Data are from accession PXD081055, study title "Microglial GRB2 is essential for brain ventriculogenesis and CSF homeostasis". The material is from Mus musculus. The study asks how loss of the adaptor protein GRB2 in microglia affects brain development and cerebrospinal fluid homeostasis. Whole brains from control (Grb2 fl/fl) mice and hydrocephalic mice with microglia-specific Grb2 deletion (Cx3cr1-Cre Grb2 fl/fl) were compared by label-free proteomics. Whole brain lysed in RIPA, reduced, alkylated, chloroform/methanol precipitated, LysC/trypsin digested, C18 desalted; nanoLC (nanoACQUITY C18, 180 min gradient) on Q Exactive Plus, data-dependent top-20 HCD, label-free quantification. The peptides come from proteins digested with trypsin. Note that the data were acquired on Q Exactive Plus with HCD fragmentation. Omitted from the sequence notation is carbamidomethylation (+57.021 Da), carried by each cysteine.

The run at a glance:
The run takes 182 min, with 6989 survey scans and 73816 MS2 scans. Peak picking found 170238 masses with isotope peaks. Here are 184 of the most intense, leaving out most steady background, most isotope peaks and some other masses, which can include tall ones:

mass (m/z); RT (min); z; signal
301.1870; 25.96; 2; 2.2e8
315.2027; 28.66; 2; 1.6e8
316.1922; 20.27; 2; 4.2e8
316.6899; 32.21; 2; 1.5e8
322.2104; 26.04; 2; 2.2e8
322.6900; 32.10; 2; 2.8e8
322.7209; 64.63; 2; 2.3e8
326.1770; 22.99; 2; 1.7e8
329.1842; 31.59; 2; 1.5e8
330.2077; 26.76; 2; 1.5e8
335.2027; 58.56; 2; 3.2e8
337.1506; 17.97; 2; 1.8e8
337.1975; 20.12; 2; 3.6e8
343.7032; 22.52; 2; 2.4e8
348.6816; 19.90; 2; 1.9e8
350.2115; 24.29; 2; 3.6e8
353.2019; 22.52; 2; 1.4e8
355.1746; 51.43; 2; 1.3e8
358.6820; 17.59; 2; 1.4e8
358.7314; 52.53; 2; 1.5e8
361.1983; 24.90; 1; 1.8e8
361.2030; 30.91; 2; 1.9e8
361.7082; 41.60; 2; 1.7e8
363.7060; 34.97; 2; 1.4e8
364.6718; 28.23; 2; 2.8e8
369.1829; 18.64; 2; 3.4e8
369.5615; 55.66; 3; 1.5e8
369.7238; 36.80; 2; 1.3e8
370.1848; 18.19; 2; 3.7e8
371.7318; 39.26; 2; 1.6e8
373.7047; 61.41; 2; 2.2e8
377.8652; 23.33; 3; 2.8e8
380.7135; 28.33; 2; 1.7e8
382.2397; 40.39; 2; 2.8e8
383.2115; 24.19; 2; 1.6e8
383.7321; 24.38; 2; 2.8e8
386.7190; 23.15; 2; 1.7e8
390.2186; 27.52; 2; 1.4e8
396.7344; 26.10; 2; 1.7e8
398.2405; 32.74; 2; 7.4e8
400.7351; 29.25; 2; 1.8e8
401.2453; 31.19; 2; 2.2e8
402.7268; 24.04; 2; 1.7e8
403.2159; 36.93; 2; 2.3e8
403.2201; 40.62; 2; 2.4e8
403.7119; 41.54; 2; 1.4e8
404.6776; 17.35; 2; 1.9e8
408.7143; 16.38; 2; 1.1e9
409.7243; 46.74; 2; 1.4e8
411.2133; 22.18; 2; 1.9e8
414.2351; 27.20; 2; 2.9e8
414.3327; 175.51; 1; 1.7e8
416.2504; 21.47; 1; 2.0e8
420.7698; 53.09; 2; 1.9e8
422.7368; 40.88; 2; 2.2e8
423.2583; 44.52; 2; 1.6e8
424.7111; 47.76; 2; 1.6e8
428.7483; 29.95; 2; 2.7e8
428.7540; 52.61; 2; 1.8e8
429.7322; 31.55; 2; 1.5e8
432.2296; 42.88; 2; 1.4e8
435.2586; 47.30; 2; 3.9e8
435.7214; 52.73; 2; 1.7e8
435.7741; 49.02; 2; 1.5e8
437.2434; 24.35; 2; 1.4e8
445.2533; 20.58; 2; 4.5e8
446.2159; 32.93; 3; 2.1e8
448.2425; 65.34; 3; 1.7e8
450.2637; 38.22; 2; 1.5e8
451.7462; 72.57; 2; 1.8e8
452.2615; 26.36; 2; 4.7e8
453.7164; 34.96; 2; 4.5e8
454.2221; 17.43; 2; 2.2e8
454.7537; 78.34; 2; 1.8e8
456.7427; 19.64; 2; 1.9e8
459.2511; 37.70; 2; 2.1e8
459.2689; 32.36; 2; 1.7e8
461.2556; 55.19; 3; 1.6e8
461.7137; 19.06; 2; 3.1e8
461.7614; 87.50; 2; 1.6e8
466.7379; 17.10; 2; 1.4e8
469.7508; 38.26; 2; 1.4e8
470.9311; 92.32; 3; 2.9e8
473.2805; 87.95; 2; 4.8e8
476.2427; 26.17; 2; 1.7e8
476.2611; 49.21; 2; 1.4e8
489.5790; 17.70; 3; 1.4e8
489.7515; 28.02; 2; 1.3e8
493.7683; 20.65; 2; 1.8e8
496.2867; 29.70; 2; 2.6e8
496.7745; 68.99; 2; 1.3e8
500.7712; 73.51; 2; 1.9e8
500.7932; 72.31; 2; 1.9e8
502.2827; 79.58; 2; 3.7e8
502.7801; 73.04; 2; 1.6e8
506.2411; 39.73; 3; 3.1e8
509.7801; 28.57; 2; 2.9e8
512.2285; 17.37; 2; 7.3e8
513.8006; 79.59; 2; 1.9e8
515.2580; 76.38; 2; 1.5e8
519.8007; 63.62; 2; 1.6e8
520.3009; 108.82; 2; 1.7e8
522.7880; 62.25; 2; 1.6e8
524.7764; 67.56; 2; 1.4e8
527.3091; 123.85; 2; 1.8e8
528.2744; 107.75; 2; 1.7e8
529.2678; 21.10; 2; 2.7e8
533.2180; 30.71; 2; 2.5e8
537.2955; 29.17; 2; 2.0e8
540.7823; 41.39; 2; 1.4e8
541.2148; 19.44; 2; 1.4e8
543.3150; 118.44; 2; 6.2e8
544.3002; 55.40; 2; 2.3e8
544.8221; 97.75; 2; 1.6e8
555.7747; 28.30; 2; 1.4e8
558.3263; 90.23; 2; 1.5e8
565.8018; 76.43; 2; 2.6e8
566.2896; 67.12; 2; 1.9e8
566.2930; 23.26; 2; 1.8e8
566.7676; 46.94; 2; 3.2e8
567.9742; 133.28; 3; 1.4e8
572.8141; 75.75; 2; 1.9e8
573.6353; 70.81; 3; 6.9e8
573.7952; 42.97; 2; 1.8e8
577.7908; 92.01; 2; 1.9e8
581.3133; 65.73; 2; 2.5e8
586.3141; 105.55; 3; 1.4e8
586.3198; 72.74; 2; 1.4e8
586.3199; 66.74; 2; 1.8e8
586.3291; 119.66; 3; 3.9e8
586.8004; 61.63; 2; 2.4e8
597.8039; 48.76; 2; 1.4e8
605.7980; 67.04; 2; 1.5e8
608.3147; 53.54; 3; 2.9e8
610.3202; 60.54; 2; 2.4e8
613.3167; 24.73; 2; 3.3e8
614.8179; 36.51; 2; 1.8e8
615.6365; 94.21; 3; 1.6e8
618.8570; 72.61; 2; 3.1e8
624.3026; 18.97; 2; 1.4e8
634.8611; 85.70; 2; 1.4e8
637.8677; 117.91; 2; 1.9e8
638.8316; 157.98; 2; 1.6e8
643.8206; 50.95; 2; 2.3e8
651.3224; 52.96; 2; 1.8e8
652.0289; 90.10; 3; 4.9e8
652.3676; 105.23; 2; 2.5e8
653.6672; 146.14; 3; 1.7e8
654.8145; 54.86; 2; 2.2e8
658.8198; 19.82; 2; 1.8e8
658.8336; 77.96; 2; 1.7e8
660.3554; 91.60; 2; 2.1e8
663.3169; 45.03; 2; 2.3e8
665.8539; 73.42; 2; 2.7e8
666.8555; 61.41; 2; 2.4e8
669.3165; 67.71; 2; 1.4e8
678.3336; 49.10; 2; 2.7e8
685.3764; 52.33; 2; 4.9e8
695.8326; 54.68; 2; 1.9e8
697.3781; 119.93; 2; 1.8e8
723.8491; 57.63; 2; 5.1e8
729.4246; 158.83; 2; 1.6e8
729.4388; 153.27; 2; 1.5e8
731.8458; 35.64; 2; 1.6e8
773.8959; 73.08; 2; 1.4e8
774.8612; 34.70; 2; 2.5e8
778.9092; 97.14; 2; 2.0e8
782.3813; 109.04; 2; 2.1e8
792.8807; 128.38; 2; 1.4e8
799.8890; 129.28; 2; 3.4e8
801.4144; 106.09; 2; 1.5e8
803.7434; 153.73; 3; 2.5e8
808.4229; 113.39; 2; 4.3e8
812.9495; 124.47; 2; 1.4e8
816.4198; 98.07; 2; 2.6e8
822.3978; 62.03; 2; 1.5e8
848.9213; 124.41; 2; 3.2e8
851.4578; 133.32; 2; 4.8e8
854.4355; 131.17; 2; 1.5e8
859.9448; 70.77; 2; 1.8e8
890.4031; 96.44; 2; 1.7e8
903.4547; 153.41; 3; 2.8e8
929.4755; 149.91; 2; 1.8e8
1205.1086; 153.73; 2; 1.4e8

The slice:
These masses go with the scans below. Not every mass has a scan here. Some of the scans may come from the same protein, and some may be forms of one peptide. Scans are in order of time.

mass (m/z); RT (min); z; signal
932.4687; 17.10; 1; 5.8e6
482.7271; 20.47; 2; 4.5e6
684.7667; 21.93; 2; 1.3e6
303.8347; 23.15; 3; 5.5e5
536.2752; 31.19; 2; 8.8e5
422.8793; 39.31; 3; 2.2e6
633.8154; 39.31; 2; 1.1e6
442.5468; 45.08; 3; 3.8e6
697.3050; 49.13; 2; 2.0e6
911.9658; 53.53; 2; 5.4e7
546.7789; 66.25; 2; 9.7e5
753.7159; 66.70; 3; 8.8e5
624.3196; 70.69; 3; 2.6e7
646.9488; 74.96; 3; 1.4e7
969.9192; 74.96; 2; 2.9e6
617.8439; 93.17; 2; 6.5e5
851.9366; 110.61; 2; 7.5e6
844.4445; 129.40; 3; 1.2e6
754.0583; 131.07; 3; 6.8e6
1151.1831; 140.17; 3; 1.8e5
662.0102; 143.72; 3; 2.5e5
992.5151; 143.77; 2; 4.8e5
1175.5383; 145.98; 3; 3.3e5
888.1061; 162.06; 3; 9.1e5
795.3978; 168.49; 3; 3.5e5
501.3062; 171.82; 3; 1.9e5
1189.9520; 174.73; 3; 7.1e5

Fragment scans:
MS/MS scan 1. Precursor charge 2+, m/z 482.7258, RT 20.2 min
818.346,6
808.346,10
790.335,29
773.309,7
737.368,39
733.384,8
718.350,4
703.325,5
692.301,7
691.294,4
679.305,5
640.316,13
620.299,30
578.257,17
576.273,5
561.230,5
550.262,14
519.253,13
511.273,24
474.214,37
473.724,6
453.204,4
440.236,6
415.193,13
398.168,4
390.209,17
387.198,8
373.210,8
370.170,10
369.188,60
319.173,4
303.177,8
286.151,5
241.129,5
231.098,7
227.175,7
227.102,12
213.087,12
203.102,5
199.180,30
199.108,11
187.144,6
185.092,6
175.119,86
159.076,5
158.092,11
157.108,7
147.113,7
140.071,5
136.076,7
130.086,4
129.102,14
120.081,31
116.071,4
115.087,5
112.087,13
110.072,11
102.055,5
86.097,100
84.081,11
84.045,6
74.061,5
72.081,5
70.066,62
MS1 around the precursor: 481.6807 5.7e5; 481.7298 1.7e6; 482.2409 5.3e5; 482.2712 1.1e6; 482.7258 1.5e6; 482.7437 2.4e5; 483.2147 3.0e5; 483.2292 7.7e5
Call: REEYPDR
Confidence: 99%
Ions assigned: y1 +R = 175.119 | y3 +PD = 387.198 | y4 +Y = 550.262 | y5 +E = 679.305 | y6 +E = 808.346 | b2 +RE = 286.151 | b3 +E = 415.193 | b4 +Y = 578.257 | b6 +PD = 790.335 | y1-18 = 157.108 | y1-17 = 158.092 | y3-18 = 369.188 | y3-17 = 370.170 | b3-17 = 398.168 | b4-17 = 561.230 | b6-17 = 773.309 | p-18^2+ = 473.724 | p-17^2+ = 474.214 | int. PD-28 = 185.092 | int. PD = 213.087 | imm(P) = 70.066 | imm(E-18) = 84.045 | imm(E) = 102.055 | imm(R-17) = 112.087 | imm(Y) = 136.076

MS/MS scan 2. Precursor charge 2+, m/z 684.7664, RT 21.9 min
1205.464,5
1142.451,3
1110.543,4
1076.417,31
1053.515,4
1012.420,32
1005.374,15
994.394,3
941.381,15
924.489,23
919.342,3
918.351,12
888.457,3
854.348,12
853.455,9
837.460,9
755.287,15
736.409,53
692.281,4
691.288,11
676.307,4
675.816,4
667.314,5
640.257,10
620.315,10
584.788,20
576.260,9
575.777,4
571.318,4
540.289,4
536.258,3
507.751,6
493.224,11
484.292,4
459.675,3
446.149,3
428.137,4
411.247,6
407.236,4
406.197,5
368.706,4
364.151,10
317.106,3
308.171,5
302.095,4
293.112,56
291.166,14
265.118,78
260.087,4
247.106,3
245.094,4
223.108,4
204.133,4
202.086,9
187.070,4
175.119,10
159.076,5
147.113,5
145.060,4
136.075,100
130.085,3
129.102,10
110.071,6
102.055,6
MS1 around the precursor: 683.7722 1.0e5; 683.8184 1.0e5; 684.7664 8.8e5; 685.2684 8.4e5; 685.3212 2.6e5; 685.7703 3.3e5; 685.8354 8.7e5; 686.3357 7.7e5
Call: YEASYDM[Oxidation]SDSGK
Confidence: 99%
Ions assigned: y1 +K = 147.113 | y2 +G = 204.133 | y3 +S = 291.166 | y4 +D = 406.197 | y5 +S = 493.224 | y6 +M[Oxidation] = 640.257 | y7 +D = 755.287 | y8 +Y = 918.351 | y8^2+ = 459.675 | y9 +S = 1005.374 | y10 +A = 1076.417 | y11 +E = 1205.464 | b2 +YE = 293.112 | b3 +A = 364.151 | y1-18 = 129.102 | y1-17 = 130.085 | y6-64 = 576.260 | y7-64 = 691.288 | y8-64 = 854.348 | y9-64 = 941.381 | y10-64 = 1012.420 | a2 = 265.118 | int. AS = 159.076 | imm(E) = 102.055 | imm(Y) = 136.075
Another precursor seems to contribute: SGDGESTPVEHVR/2 at m/z 685.32, with b2 = 145.060 | y1 = 175.119 | b3 = 260.087 | b4 = 317.106 | y3 = 411.247 | b5 = 446.149 | y4 = 540.289 | y6 = 736.409 | y7 = 837.460 | y8 = 924.489

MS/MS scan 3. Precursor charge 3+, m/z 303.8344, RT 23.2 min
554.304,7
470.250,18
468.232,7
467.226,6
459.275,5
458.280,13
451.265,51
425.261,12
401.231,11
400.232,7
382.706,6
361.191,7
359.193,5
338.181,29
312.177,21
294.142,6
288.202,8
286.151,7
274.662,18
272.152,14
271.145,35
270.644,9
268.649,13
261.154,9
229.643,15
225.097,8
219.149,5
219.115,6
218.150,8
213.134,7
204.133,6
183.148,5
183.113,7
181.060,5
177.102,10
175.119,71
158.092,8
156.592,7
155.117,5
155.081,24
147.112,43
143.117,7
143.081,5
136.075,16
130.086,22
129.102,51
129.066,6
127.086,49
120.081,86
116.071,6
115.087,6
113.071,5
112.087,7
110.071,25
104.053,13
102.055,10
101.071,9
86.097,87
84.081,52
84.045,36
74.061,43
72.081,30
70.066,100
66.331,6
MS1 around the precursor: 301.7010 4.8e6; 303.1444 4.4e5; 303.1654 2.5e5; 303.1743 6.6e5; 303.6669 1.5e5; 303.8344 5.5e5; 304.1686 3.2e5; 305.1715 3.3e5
Call: AGQDHLLR
Confidence: 50%
Could also be: QNLEIHR - 15%
Ions assigned for the leading candidate: y1 +R = 175.119 | y2 +L = 288.202 | b2 +AG = 129.066 | y1-17 = 158.092 | y6-17^2+ = 382.706 | b7-18^2+ = 359.193 | a2 = 101.071 | imm(Q-17) = 84.045 | imm(L/I) = 86.097 | imm(H) = 110.071 | imm(R-17) = 112.087

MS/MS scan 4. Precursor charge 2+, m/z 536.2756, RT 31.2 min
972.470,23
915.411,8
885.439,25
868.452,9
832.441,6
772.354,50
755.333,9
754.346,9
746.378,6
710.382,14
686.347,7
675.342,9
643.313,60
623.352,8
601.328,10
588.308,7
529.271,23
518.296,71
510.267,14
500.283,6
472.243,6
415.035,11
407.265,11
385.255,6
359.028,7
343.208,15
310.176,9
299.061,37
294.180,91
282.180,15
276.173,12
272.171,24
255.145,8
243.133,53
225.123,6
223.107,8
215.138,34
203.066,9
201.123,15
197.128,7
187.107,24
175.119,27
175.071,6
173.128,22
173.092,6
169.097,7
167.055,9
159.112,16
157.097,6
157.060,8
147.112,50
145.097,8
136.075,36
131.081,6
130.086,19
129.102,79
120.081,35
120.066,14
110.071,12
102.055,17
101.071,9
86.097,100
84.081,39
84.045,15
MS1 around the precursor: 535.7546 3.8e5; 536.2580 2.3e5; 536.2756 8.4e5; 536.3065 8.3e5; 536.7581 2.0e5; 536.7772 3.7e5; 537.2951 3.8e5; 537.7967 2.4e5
Call: VSLENGEAPR
Confidence: 99%
Ions assigned: y1 +R = 175.119 | y2 +P = 272.171 | y3 +A = 343.208 | y5 +GE = 529.271 | y6 +N = 643.313 | y7 +E = 772.354 | y8 +L = 885.439 | y9 +S = 972.470 | b2 +VS = 187.107 | y2-17 = 255.145 | y7-18 = 754.346 | y7-17 = 755.333 | b2-18 = 169.097 | b3-18 = 282.180 | a2 = 159.112 | imm(E-18) = 84.045 | imm(L/I) = 86.097 | imm(E) = 102.055

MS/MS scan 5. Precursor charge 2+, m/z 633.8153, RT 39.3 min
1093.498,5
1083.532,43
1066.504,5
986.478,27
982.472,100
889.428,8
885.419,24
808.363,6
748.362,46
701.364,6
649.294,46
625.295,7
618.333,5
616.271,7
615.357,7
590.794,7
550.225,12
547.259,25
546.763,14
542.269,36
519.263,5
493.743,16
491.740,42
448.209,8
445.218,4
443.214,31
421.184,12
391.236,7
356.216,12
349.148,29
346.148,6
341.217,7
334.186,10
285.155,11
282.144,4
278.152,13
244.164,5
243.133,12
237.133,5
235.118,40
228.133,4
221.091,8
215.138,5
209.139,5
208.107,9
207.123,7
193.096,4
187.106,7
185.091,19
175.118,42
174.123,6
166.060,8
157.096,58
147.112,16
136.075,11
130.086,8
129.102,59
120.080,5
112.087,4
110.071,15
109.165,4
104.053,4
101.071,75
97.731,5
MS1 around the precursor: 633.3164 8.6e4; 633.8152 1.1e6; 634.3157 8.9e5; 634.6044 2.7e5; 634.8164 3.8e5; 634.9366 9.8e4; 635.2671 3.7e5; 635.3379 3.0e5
Call: GVQPHVVEMDR
Confidence: 99%
Ions assigned: y1 +R = 175.118 | y3 +MD = 421.184 | y4 +E = 550.225 | y5 +V = 649.294 | y6 +V = 748.362 | y7 +H = 885.419 | y7^2+ = 443.214 | y8 +P = 982.472 | y8^2+ = 491.740 | b2 +GV = 157.096 | b3 +Q = 285.155 | b5 +PH = 519.263 | b6 +V = 618.333 | b10^2+ = 546.763 | y9-17 = 1093.498 | y9-17^2+ = 547.259 | a2 = 129.102 | p-17^2+ = 625.295 | int. PH-28 = 207.123 | int. HV-28 = 209.139 | int. VQ = 228.133 | int. PH = 235.118 | int. HV = 237.133 | int. PHV = 334.186 | imm(Q) = 101.071 | imm(M) = 104.053 | imm(H) = 110.071 | imm(R-17) = 112.087
Another precursor seems to contribute: SPPPGMGLNQNR/2 at m/z 634.32, with b2 = 185.091 | b3 = 282.144 | y6 = 701.364 | y8 = 889.428 | y9 = 986.478 | y10 = 1083.532

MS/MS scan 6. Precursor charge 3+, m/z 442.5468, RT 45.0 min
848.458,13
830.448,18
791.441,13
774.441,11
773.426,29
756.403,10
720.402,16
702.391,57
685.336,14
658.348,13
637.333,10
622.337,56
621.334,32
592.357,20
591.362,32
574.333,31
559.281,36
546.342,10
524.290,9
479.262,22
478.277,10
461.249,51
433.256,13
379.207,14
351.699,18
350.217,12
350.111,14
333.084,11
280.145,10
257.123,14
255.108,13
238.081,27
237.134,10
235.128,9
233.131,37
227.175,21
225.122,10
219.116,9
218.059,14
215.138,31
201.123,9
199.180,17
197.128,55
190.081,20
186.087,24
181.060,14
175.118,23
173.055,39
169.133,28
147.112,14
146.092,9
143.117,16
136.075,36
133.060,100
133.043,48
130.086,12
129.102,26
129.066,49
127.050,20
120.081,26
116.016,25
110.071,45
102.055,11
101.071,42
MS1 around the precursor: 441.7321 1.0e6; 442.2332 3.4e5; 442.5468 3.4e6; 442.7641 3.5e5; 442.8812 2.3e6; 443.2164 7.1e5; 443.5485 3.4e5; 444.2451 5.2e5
Call: EIVHIQAGQCGN
Confidence: 50%
Could also be: EIVHLQAGQCGN - 50%
Ions assigned for the leading candidate: y1 +N = 133.060 | y2 +G = 190.081 | y3 +C = 350.111 | b4 = 479.262 | b6 +IQ = 720.402 | b7 +A = 791.441 | b8 +G = 848.458 | y2-17 = 173.055 | y3-17 = 333.084 | b2-18 = 225.122 | b4-18 = 461.249 | b5-18 = 574.333 | b6-18 = 702.391 | b6-18^2+ = 351.699 | b7-18 = 773.426 | b8-18 = 830.448 | a1 = 102.055 | a2 = 215.138 | int. QAG = 257.123 | int. IVH = 350.217 | int. HIQ = 379.207 | int. VHIQ = 478.277 | imm(Q) = 101.071 | imm(H) = 110.071 | imm(C(cam)) = 133.043

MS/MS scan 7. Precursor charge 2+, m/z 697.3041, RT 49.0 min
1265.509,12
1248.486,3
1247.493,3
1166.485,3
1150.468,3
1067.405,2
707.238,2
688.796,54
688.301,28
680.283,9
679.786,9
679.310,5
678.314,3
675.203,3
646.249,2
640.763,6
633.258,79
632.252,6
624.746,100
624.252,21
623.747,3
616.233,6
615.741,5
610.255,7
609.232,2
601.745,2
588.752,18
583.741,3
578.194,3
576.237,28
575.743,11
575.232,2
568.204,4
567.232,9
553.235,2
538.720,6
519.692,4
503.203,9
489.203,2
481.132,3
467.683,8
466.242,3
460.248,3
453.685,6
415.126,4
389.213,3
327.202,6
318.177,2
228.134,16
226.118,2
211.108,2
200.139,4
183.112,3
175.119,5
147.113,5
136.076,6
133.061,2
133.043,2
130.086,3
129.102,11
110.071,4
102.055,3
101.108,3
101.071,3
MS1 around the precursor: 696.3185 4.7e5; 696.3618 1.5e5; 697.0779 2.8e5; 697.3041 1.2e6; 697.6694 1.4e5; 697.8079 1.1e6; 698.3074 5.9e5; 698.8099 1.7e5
Call: INVYYNEAAGNK with a calcium ion in place of two protons (+37.947 Da); the site is not settled
Confidence: 75%
Ions assigned: y1 +K = 147.113 | y3 +GN = 318.177 | y4 +A = 389.213 | y5 +A = 460.248 | y9 = 1067.405 | y10 +V = 1166.485 | y10^2+ = 583.741 | y11^2+ +N = 640.763 | b2 +IN = 228.134 | b3 +V = 327.202 | b11 = 1247.493 | y1-18 = 129.102 | y1-17 = 130.086 | y6-18 = 609.232 | y10-17^2+ = 575.232 | y11-17^2+ = 632.252 | b2-17 = 211.108 | a2 = 200.139 | p-18^2+ = 688.301 | p-17^2+ = 688.796 | imm(K) = 101.108 | imm(Y) = 136.076 | b11 isotope = 1248.486

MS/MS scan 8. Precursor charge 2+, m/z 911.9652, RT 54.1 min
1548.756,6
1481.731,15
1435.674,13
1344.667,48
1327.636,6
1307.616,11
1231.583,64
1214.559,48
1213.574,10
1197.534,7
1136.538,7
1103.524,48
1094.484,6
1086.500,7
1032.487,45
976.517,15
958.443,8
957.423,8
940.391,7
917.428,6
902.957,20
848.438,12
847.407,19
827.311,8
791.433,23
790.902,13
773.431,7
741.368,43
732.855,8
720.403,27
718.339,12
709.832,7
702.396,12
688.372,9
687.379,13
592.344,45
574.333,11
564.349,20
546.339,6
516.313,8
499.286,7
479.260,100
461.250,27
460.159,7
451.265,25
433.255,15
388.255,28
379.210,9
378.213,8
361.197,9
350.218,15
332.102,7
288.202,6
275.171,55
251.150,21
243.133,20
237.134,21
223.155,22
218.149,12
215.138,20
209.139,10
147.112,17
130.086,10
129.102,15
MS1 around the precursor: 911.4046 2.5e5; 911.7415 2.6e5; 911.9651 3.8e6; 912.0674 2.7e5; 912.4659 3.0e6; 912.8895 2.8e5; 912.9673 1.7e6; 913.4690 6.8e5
Call: EIVHIQAGQCGNQIGAK
Confidence: 50%
Could also be: EIVHLQAGQCGNQIGAK - 50%
Ions assigned for the leading candidate: y1 +K = 147.112 | y2 +A = 218.149 | y3 +G = 275.171 | y4 +I = 388.255 | y5 +Q = 516.313 | y7 +GN = 687.379 | y8 +C = 847.407 | y10 +GQ = 1032.487 | y11 +A = 1103.524 | y12 +Q = 1231.583 | y13 +I = 1344.667 | y14 +H = 1481.731 | y14^2+ = 741.368 | y15^2+ +V = 790.902 | b2 +EI = 243.133 | b4 +VH = 479.260 | b5 +I = 592.344 | b6 +Q = 720.403 | b7 +A = 791.433 | b9 +GQ = 976.517 | b12 +CGN = 1307.616 | b13 +Q = 1435.674 | b13^2+ = 718.339 | b14 +I = 1548.756 | y1-18 = 129.102 | y1-17 = 130.086 | y5-17 = 499.286 | y9-17 = 958.443 | y11-17 = 1086.500 | y12-17 = 1214.559 | y13-17 = 1327.636 | y14-17^2+ = 732.855 | b4-18 = 461.250 | b5-18 = 574.333 | b6-18 = 702.396 | b7-18 = 773.431 | b13-17^2+ = 709.832 | a2 = 215.138 | a4 = 451.265 | a5 = 564.349 | p-18^2+ = 902.957 | int. VH-28 = 209.139 | int. HI-28 = 223.155 | int. VH = 237.134 | int. HI = 251.150 | int. CGN = 332.102 | int. IVH = 350.218 | int. HIQ = 379.210 | int. QCGN = 460.159

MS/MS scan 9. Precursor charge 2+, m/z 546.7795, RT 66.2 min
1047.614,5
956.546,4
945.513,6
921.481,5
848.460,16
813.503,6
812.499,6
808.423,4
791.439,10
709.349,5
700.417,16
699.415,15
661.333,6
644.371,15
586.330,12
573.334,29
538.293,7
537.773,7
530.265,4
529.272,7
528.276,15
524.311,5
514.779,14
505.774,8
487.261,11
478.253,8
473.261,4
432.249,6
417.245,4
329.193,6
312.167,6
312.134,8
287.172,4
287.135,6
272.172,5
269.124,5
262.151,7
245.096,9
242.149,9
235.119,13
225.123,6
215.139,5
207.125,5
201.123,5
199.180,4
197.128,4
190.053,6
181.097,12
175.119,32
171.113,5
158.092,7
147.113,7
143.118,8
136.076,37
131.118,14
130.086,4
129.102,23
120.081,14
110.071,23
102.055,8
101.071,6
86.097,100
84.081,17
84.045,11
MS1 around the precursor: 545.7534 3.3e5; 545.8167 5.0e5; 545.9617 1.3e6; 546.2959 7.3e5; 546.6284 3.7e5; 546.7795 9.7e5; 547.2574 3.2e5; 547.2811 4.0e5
Call: M[Oxidation]PGFAPLTSR
Confidence: 99%
Ions assigned: y1 +R = 175.119 | y2 +S = 262.151 | y5 +PLT = 573.334 | y5^2+ = 287.172 | y6 +A = 644.371 | y7 +F = 791.439 | y8 +G = 848.460 | y9 +P = 945.513 | y9^2+ = 473.261 | b2 +M[Oxidation]P = 245.096 | y1-17 = 158.092 | b2-64 = 181.097 | p-64^2+ = 514.779 | p-18^2+ = 537.773 | imm(L/I) = 86.097 | imm(F) = 120.081

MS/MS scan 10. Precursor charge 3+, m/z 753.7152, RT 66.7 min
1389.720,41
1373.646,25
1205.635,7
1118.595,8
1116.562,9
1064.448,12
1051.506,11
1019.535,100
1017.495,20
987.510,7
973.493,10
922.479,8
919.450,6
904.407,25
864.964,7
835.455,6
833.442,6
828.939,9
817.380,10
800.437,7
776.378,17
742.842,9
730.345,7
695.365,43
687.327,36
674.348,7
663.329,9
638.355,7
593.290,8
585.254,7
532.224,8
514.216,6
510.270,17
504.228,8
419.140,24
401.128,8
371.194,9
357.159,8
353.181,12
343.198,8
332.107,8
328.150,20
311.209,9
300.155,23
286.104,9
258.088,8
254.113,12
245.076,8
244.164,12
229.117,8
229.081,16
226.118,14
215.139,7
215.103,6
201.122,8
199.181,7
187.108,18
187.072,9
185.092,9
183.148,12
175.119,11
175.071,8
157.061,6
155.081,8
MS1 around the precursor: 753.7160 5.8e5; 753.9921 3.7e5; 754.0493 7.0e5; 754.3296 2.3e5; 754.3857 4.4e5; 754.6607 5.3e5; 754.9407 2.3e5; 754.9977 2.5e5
Call: SSEDLAGPLPSSVPSSTTSSKPK
Confidence: 99%
Ions assigned: y2 +PK = 244.164 | y8 = 835.455 | y9 +S = 922.479 | y10 +P = 1019.535 | y10^2+ = 510.270 | y11 +V = 1118.595 | y12 +S = 1205.635 | y14 +PS = 1389.720 | y14^2+ = 695.365 | y16^2+ +PL = 800.437 | y17^2+ +G = 828.939 | b2 +SS = 175.071 | b4 +ED = 419.140 | b5 +L = 532.224 | b2-18 = 157.061 | b3-18 = 286.104 | b4-18 = 401.128 | b5-18 = 514.216 | b6-18 = 585.254 | a5 = 504.228 | int. AGP = 226.118 | int. DLA = 300.155 | int. SED = 332.107 | int. PSSV = 371.194

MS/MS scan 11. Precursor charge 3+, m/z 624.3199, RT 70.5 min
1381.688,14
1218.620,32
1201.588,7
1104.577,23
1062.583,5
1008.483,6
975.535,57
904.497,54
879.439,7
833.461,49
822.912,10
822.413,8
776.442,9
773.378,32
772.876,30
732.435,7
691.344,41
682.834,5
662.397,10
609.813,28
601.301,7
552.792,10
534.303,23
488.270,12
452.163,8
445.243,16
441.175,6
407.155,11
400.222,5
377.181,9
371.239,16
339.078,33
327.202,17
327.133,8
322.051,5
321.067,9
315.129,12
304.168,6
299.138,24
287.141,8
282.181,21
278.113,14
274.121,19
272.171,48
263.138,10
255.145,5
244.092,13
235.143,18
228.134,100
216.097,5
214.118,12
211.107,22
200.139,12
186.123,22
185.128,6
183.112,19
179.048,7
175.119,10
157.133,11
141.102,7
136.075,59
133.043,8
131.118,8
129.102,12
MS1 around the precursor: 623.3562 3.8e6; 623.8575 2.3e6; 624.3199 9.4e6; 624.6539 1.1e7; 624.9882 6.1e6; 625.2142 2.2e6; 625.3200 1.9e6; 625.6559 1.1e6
Call: INVYYNEAAGNKYVPR
Confidence: 99%
Ions assigned: y1 +R = 175.119 | y2 +P = 272.171 | y3 +V = 371.239 | y3^2+ = 186.123 | y4 +Y = 534.303 | y5 +K = 662.397 | y6 +N = 776.442 | y7 +G = 833.461 | y8 +A = 904.497 | y9 +A = 975.535 | y9^2+ = 488.270 | y10 +E = 1104.577 | y10^2+ = 552.792 | y11 +N = 1218.620 | y11^2+ = 609.813 | y12 +Y = 1381.688 | y12^2+ = 691.344 | y13^2+ +Y = 772.876 | y14^2+ +V = 822.413 | y15^2+ +N = 879.439 | b2 +IN = 228.134 | b3 +V = 327.202 | y2-17 = 255.145 | y11-17 = 1201.588 | y11-17^2+ = 601.301 | y12-17^2+ = 682.834 | b2-17 = 211.107 | a2 = 200.139 | int. NV = 214.118 | int. NE-28 = 216.097 | int. VY-28 = 235.143 | int. NE = 244.092 | int. VY = 263.138 | int. YN = 278.113 | int. YY-28 = 299.138 | int. NEA = 315.129 | int. YY = 327.133 | int. NVY = 377.181 | int. YNE = 407.155 | int. YYN = 441.175 | imm(Y) = 136.075 | y13^2+ isotope = 773.378 | y14^2+ isotope = 822.912

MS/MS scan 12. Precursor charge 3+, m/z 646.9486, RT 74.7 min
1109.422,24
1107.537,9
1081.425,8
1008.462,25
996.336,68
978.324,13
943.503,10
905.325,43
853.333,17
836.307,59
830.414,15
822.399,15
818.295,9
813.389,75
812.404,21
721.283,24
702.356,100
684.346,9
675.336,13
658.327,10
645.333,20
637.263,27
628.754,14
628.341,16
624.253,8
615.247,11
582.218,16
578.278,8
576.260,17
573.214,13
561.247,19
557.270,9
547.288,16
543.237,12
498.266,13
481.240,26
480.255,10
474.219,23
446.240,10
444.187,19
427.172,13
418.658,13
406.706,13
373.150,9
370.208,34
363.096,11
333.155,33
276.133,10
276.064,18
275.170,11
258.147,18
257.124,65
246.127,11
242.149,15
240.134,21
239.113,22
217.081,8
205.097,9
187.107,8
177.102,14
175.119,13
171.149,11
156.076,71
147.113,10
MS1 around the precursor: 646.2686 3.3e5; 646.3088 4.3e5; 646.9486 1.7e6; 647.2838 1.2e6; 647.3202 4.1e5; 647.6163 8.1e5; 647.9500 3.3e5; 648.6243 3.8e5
Call: KESESCDCLQGFQLTH
Confidence: 99%
Ions assigned: y1 +H = 156.076 | y2 +T = 257.124 | y3 +L = 370.208 | y4 +Q = 498.266 | y5 +F = 645.333 | y6 +G = 702.356 | y7 +Q = 830.414 | y8 +L = 943.503 | b2 +KE = 258.147 | b4 +SE = 474.219 | b5 +S = 561.247 | b6 +C = 721.283 | b7 +D = 836.307 | b7^2+ = 418.658 | b8 +C = 996.336 | b9 +L = 1109.422 | y2-18 = 239.113 | y4-18 = 480.255 | y4-17 = 481.240 | y6-18 = 684.346 | y7-18 = 812.404 | y7-17 = 813.389 | y7-18^2+ = 406.706 | b2-18 = 240.134 | b5-18 = 543.237 | b7-18 = 818.295 | b8-18 = 978.324 | a9 = 1081.425 | int. GF-28 = 177.102 | int. GF = 205.097 | int. ES = 217.081 | int. LQ = 242.149 | int. CD = 276.064 | int. FQ = 276.133 | int. QGF = 333.155 | int. SCD = 363.096 | int. LQGF = 446.240

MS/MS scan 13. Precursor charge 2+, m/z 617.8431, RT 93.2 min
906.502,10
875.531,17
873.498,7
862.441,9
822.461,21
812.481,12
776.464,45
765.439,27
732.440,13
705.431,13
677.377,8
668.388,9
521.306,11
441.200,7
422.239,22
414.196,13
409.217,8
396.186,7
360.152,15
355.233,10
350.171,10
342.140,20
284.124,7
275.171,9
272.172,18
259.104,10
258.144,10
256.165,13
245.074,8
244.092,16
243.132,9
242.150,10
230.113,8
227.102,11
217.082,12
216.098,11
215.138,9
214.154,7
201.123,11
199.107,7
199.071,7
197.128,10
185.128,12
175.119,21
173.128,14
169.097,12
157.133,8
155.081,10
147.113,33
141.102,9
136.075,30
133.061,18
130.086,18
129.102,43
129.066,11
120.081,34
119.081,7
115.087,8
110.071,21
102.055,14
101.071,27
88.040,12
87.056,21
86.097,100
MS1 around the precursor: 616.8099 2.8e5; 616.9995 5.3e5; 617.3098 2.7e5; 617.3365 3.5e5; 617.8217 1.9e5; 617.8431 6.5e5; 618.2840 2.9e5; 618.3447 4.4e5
Call: SGNTVAALVFQK
Confidence: 99%
Ions assigned: y1 +K = 147.113 | y2 +Q = 275.171 | y3 +F = 422.239 | y4 +V = 521.306 | y6 +AL = 705.431 | y7 +A = 776.464 | y8 +V = 875.531 | b3 +SGN = 259.104 | b4 +T = 360.152 | y1-18 = 129.102 | y1-17 = 130.086 | y2-17 = 258.144 | b4-18 = 342.140 | int. VAA = 242.150 | int. AAL = 256.165 | int. VAAL = 355.233 | imm(L/I) = 86.097 | imm(N) = 87.056 | imm(Q) = 101.071 | imm(F) = 120.081

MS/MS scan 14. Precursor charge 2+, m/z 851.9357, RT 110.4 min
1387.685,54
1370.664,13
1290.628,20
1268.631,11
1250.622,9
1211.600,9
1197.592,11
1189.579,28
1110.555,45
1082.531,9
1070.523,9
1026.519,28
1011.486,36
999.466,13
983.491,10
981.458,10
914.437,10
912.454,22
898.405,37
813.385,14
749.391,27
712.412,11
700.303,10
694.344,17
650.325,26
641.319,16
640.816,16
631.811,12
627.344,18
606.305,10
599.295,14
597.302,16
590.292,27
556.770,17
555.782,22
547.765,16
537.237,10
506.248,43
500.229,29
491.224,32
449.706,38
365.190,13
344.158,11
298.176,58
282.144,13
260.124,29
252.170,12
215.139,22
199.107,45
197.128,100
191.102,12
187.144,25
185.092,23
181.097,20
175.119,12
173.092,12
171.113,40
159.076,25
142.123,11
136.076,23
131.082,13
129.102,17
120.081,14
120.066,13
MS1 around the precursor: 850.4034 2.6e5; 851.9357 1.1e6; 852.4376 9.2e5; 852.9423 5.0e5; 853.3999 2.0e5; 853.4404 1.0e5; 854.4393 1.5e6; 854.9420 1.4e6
Call: LTTPTYGDLNHLVSAT
Confidence: 99%
Ions assigned: y1 +T = 120.066 | y2 +A = 191.102 | y6 = 627.344 | y10 = 1026.519 | y11 +Y = 1189.579 | y12 +T = 1290.628 | y13 +P = 1387.685 | y13^2+ = 694.344 | b2 +LT = 215.139 | y2-18 = 173.092 | y3-18 = 260.124 | y13-17 = 1370.664 | b2-18 = 197.128 | b3-18 = 298.176 | a2 = 187.144 | int. LNH = 365.190 | imm(Y) = 136.076

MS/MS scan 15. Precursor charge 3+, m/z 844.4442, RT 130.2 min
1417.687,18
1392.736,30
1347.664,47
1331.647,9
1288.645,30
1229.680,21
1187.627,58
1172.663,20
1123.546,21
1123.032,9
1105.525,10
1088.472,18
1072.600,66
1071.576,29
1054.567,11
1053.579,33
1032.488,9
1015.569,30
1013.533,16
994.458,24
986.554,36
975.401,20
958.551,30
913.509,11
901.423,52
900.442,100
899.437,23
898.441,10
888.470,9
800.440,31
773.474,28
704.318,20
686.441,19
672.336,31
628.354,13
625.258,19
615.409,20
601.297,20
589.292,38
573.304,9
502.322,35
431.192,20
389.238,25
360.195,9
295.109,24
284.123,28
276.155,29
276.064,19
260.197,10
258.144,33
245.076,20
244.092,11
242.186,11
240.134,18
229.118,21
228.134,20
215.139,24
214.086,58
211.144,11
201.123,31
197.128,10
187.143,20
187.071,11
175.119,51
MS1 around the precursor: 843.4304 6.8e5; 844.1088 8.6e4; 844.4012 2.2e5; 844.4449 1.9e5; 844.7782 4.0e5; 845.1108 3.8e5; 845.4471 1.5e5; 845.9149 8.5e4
Call: unassigned

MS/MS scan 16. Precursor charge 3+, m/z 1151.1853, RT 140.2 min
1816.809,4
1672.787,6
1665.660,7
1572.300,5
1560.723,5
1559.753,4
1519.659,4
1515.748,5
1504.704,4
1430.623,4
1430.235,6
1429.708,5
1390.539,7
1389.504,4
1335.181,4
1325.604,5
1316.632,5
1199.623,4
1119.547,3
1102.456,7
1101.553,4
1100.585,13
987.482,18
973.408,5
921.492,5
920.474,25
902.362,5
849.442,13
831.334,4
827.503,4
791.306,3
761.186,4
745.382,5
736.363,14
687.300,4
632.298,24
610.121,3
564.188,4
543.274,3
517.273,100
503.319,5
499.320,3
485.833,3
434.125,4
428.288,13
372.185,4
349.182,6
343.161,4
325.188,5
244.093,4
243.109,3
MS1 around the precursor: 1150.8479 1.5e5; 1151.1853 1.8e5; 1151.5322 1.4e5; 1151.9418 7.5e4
Call: APSSDLDTDAEGDDFELLDQSELNQLDPASSR selected as M+1
Confidence: 90%
Ions assigned: y3 +SSR = 349.182 | y5 +PA = 517.273 | y6 +D = 632.298 | y7 +L = 745.382 | y9 +NQ = 987.482 | y10 +L = 1100.585 | y12 +SE = 1316.632 | y14 +DQ = 1559.753 | y15 +L = 1672.787 | b4 = 343.161 | b9 = 902.362 | b10 +A = 973.408 | b11 +E = 1102.456 | b14 +GDD = 1389.504 | b16 +FE = 1665.660 | int. NQ = 243.109 | int. DQ = 244.093

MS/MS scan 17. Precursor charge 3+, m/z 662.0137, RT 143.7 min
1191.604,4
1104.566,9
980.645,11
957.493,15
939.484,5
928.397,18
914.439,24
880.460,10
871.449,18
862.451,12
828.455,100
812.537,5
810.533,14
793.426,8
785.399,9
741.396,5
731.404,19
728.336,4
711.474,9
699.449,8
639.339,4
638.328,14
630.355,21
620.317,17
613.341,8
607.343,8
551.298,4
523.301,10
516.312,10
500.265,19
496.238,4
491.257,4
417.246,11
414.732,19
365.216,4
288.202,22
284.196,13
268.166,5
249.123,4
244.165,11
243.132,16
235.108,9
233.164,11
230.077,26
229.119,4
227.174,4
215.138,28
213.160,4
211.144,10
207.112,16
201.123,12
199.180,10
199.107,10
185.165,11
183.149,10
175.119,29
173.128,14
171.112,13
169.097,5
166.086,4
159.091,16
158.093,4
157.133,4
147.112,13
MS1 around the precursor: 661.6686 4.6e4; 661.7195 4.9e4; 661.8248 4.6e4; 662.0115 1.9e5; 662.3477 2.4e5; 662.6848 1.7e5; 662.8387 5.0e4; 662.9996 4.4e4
Call: IEPPLGWSFEPTNVELR
Confidence: 99%
Ions assigned: y1 +R = 175.119 | y2 +L = 288.202 | y3 +E = 417.246 | y4 +V = 516.312 | y5 +N = 630.355 | y6 +T = 731.404 | y7 +P = 828.455 | y7^2+ = 414.732 | y8 +E = 957.493 | y9 +F = 1104.566 | y10 +S = 1191.604 | y15^2+ = 871.449 | b2 +IE = 243.132 | b6 = 607.343 | b7 +W = 793.426 | b8 +S = 880.460 | y1-17 = 158.093 | y8-18 = 939.484 | b8-18 = 862.451 | a2 = 215.138 | int. LG = 171.112 | int. PL-28 = 183.149 | int. PT = 199.107 | int. VE-28 = 201.123 | int. SF-28 = 207.112 | int. PL = 211.144 | int. VE = 229.119 | int. SF = 235.108 | int. PLG = 268.166 | int. PPLG = 365.216 | int. PPLGW = 551.298 | int. PPLGWS = 638.328 | imm(W) = 159.091

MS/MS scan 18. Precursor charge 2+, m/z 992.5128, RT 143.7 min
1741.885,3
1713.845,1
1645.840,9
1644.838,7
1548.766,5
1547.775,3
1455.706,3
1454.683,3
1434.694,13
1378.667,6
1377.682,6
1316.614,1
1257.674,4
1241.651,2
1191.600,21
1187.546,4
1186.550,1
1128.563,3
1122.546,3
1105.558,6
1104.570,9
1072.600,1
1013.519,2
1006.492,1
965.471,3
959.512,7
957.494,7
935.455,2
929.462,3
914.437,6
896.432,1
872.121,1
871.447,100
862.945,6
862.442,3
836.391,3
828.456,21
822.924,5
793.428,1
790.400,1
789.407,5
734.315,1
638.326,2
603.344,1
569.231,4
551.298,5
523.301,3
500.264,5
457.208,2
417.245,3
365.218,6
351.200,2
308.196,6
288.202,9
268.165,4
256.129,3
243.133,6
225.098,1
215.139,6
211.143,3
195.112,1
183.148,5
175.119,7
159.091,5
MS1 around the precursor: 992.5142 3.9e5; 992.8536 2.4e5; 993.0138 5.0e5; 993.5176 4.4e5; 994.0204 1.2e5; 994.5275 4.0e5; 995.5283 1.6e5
The same neutral mass as scan 17, in a different charge state and at about the same time. Recurring here: that scan's y1, y2, y3, y7, y8, y9, y10 and y15^2+.
Call: IEPPLGWSFEPTNVELR
Confidence: 99%
Ions assigned: y1 +R = 175.119 | y2 +L = 288.202 | y3 +E = 417.245 | y7 = 828.456 | y8 +E = 957.494 | y9 +F = 1104.570 | y10 +S = 1191.600 | y11 +W = 1377.682 | y12 +G = 1434.694 | y13 +L = 1547.775 | y14 +P = 1644.838 | y14^2+ = 822.924 | y15 +P = 1741.885 | y15^2+ = 871.447 | b2 +IE = 243.133 | b7 = 793.428 | y15-17^2+ = 862.945 | b8-18 = 862.442 | a2 = 215.139 | int. PL-28 = 183.148 | int. PP = 195.112 | int. PL = 211.143 | int. PLG = 268.165 | int. PPL = 308.196 | int. PPLG = 365.218 | int. PPLGW = 551.298 | int. PPLGWS = 638.326 | imm(W) = 159.091 | y13 isotope = 1548.766 | y14 isotope = 1645.840

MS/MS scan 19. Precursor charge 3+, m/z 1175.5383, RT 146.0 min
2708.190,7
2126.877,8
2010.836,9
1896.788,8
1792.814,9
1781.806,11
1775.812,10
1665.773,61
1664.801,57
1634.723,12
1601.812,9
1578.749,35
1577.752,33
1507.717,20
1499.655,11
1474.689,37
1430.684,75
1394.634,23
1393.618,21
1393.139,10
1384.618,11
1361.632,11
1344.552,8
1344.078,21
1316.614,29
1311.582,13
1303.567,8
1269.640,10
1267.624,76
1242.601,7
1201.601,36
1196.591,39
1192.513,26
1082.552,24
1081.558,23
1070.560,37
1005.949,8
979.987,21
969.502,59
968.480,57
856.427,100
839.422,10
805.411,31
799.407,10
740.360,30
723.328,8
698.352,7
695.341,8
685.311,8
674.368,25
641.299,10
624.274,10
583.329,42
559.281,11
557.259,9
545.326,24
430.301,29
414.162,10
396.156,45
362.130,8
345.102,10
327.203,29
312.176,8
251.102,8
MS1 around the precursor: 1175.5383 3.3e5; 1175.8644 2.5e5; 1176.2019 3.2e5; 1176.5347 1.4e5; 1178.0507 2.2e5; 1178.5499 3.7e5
Call: YSYLNVVGM[Oxidation]VGSIDNDFCGTDMTIGTDSALHR
Confidence: 90%
Ions assigned: y2 +HR = 312.176 | y5 +SAL = 583.329 | y6 +D = 698.352 | y7 +T = 799.407 | y8 +G = 856.427 | y9 +I = 969.502 | y10 +T = 1070.560 | y11 +M = 1201.601 | y12 +D = 1316.614 | y14 +GT = 1474.689 | y15 +C = 1634.723 | y16 +F = 1781.806 | y17 +D = 1896.788 | y18 +N = 2010.836 | y18^2+ = 1005.949 | y26^2+ = 1393.139 | y28^2+ +NV = 1499.655 | b2 +YS = 251.102 | b3 +Y = 414.162 | b5 +LN = 641.299 | b6 +V = 740.360 | b7 +V = 839.422 | y26-17^2+ = 1384.618 | b3-18 = 396.156 | b5-17 = 624.274 | b6-17 = 723.328 | b25-18 = 2708.190 | int. LNV = 327.203 | int. DND = 345.102

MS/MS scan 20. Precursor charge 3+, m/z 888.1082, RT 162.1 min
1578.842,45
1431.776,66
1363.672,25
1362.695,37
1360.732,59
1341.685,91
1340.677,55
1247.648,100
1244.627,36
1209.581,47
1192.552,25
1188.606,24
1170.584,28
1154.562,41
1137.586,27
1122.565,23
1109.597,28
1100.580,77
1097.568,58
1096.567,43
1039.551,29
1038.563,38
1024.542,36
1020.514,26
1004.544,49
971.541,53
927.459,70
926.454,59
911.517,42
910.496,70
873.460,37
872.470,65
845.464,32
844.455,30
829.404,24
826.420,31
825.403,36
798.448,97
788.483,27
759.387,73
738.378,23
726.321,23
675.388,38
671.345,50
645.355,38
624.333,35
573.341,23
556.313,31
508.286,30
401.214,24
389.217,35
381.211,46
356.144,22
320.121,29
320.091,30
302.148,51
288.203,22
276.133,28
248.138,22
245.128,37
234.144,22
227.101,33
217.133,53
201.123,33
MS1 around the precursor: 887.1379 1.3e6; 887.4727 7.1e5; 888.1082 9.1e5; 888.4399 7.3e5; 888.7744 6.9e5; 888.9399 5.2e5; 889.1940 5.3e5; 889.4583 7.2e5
Call: VGM[Oxidation]DSTTVNYFALFEVINHSFVR
Confidence: 99%
Ions assigned: y4 = 508.286 | y6 +NH = 759.387 | y7 +I = 872.470 | y8 +V = 971.541 | y9 +E = 1100.580 | y10 +F = 1247.648 | y10^2+ = 624.333 | y11 +L = 1360.732 | y12 +A = 1431.776 | y13 +F = 1578.842 | y19^2+ = 1122.565 | a3 = 276.133 | int. GM[Oxidation]D = 320.091

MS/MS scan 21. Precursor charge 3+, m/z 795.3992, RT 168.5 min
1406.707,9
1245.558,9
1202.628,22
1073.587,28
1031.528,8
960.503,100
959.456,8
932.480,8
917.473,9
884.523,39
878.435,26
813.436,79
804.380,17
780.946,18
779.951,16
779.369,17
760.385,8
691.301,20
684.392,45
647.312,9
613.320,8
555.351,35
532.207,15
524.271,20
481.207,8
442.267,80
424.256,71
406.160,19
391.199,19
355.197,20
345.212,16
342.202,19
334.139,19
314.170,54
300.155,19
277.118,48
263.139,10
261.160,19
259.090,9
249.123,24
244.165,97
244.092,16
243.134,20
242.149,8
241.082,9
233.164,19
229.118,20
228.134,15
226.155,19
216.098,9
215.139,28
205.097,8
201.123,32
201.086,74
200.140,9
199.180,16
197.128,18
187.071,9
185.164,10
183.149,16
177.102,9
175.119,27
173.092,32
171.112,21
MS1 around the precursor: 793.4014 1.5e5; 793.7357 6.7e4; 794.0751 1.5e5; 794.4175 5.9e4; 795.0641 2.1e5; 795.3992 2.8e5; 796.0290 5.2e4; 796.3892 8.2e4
Call: AELLDAFSEGFELFEELPTPK selected as M+2
Confidence: 99%
Ions assigned: y2 +PK = 244.165 | y3 +T = 345.212 | y4 +P = 442.267 | y5 +L = 555.351 | y6 +E = 684.392 | y7 +E = 813.436 | y8 +F = 960.503 | y9 +L = 1073.587 | y10 +E = 1202.628 | y12 +GF = 1406.707 | b2 +AE = 201.086 | b3 +L = 314.170 | b6 +LDA = 613.320 | b7 +F = 760.385 | y2-18 = 226.155 | y4-18 = 424.256 | b5-18 = 524.271 | a2 = 173.092 | int. GF-28 = 177.102 | int. DA = 187.071 | int. LD-28 = 201.123 | int. GF = 205.097 | int. EL-28 = 215.139 | int. LD = 229.118 | int. LF-28 = 233.164 | int. EE-18 = 241.082 | int. EL = 243.134 | int. FE-28 = 249.123 | int. EE = 259.090 | int. LF = 261.160 | int. FE = 277.118 | int. LDA = 300.155 | int. DAF = 334.139 | int. LLD = 342.202 | int. FEE = 406.160

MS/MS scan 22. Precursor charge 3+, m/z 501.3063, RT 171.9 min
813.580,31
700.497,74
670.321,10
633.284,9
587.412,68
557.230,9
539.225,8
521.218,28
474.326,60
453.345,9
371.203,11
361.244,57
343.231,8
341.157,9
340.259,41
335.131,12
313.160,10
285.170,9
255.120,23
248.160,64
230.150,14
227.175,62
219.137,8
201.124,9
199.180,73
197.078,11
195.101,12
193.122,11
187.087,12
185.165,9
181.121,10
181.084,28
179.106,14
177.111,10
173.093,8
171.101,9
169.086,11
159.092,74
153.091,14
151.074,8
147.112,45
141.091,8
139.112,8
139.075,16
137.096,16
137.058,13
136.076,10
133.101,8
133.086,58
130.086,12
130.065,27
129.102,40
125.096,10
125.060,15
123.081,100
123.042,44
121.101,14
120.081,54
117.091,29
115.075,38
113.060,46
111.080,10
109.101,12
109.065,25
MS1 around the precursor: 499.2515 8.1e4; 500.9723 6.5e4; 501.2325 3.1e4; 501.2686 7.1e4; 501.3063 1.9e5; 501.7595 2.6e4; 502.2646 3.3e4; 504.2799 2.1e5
Call: EAWTSLLLLLLTK selected as M+1
Confidence: 99%
Ions assigned: y1 +K = 147.112 | y2 +T = 248.160 | y3 +L = 361.244 | y4 +L = 474.326 | y5 +L = 587.412 | y6 +L = 700.497 | y7 +L = 813.580 | y1-18 = 129.102 | y1-17 = 130.086 | y2-18 = 230.150 | y3-18 = 343.231 | b5-18 = 557.230 | b6-18 = 670.321 | a2 = 173.093 | int. LLL = 340.259 | int. LLLL = 453.345 | imm(W) = 159.092

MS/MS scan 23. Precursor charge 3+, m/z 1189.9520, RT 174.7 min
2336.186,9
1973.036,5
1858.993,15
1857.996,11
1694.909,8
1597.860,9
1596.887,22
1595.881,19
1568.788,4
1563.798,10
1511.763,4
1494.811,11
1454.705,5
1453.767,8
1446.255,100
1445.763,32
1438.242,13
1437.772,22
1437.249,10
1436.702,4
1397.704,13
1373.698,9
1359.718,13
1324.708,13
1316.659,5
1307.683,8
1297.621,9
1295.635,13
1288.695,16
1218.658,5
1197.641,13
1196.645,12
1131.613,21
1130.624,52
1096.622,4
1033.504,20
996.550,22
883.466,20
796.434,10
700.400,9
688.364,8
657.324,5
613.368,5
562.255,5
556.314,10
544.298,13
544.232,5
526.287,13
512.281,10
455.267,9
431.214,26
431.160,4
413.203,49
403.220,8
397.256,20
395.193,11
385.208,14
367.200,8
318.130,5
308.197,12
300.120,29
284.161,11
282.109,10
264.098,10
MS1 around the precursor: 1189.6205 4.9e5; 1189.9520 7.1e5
Call: ETSIIMPPIFTSFQ[Deamidated]DYVTGLQTVISNAVDHIK selected as M+2
Confidence: 65%
Could also be: ETSIIMPPIFTSFQDYVTGLQTVISNAVDHIK selected as M+3 - 25%
Ions assigned for the leading candidate: y3 +HIK = 397.256 | y4 +D = 512.281 | y7 +NAV = 796.434 | y8 +S = 883.466 | y9 +I = 996.550 | y11 +TV = 1196.645 | y12 +Q = 1324.708 | y14 +GL = 1494.811 | y15 +T = 1595.881 | y17 +YV = 1857.996 | y18 +D = 1973.036 | y21 +SFQ[Deamidated] = 2336.186 | y25^2+ = 1397.704 | y26^2+ +P = 1446.255 | y27^2+ +M = 1511.763 | b3 +ETS = 318.130 | b4 +I = 431.214 | b5 +I = 544.298 | y12-17 = 1307.683 | y26-18^2+ = 1437.249 | b3-18 = 300.120 | b4-18 = 413.203 | b5-18 = 526.287 | b6-18 = 657.324 | a4 = 403.220 | int. PPI = 308.197 | int. IIMP = 455.267 | int. PPIFT = 556.314 | y11 isotope = 1197.641 | y15 isotope = 1596.887 | y17 isotope = 1858.993

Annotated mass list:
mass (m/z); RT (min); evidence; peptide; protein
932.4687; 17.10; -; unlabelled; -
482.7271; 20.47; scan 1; REEYPDR; Tubb2a (or a close relative)
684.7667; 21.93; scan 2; YEASYDM[Oxidation]SDSGK; Pfkp
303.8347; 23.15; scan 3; AGQDHLLR (uncertain); Uap1l1, if the peptide is right
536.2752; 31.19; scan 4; VSLENGEAPR; Arfgef2
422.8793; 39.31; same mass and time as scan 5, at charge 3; GVQPHVVEMDR; Nebl
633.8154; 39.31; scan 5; GVQPHVVEMDR; Nebl
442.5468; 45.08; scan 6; EIVHIQAGQCGN (I or L uncertain); Tubb2a (or a close relative)
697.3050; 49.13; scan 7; INVYYNEAAGNK with a calcium ion in place of two protons (+37.947 Da); the site is not settled (uncertain); Tubb2a, if the peptide is right
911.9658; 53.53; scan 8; EIVHIQAGQCGNQIGAK (I or L uncertain); Tubb2a (or a close relative)
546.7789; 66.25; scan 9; M[Oxidation]PGFAPLTSR; Tubb2a (or a close relative)
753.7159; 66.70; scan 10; SSEDLAGPLPSSVPSSTTSSKPK; Sh2b1
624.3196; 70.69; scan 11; INVYYNEAAGNKYVPR; Tubb2a
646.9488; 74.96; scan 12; KESESCDCLQGFQLTH; Tubb2a (or a close relative)
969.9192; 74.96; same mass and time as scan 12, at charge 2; KESESCDCLQGFQLTH; Tubb2a (or a close relative)
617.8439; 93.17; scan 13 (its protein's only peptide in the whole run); SGNTVAALVFQK; Eef1akmt2 (rests on one peptide)
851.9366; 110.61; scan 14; LTTPTYGDLNHLVSAT; Tubb2a (or a close relative)
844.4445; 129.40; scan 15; unlabelled; -
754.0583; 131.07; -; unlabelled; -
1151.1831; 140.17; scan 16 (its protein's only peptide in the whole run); APSSDLDTDAEGDDFELLDQSELNQLDPASSR selected as M+1; Retreg3 (rests on one peptide)
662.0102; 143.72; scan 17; IEPPLGWSFEPTNVELR; Nomo1
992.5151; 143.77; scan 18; IEPPLGWSFEPTNVELR; Nomo1
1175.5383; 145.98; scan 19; YSYLNVVGM[Oxidation]VGSIDNDFCGTDMTIGTDSALHR; Pfkp
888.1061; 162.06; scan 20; VGM[Oxidation]DSTTVNYFALFEVINHSFVR; Snx27
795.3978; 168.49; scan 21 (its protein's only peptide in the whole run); AELLDAFSEGFELFEELPTPK selected as M+2; Eef1akmt2 (rests on one peptide)
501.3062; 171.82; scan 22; EAWTSLLLLLLTK selected as M+1; Arfgef2
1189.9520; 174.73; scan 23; ETSIIMPPIFTSFQ[Deamidated]DYVTGLQTVISNAVDHIK selected as M+2 (uncertain); Naa25

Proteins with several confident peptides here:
- Scans 1, 6, 8, 9, 11, 12 and 14: 7 peptides of Tubulin beta-2A chain (Tubb2a, Q7TMM9). These scans cover residues 3-19, 47-62, 122-137, 156-162, 217-232 and 267-276 of its 445 residues. 6 of the peptides could also come from a close relative. Scan 7 may belong here too.
- Scans 2 and 19: 2 peptides of ATP-dependent 6-phosphofructokinase, platelet type (Pfkp, Q9WUA3). These scans cover residues 161-192 and 763-774 of its 784 residues.
- Scans 4 and 22: 2 peptides of Brefeldin A-inhibited guanine nucleotide-exchange protein 2 (Arfgef2, A2A5R2). These scans cover residues 263-272 and 1714-1726 of its 1792 residues.
- Scans 13 and 21: 2 peptides of EEF1A lysine methyltransferase 2 (Eef1akmt2, Q9D853). These scans cover residues 197-217 and 224-235 of its 244 residues.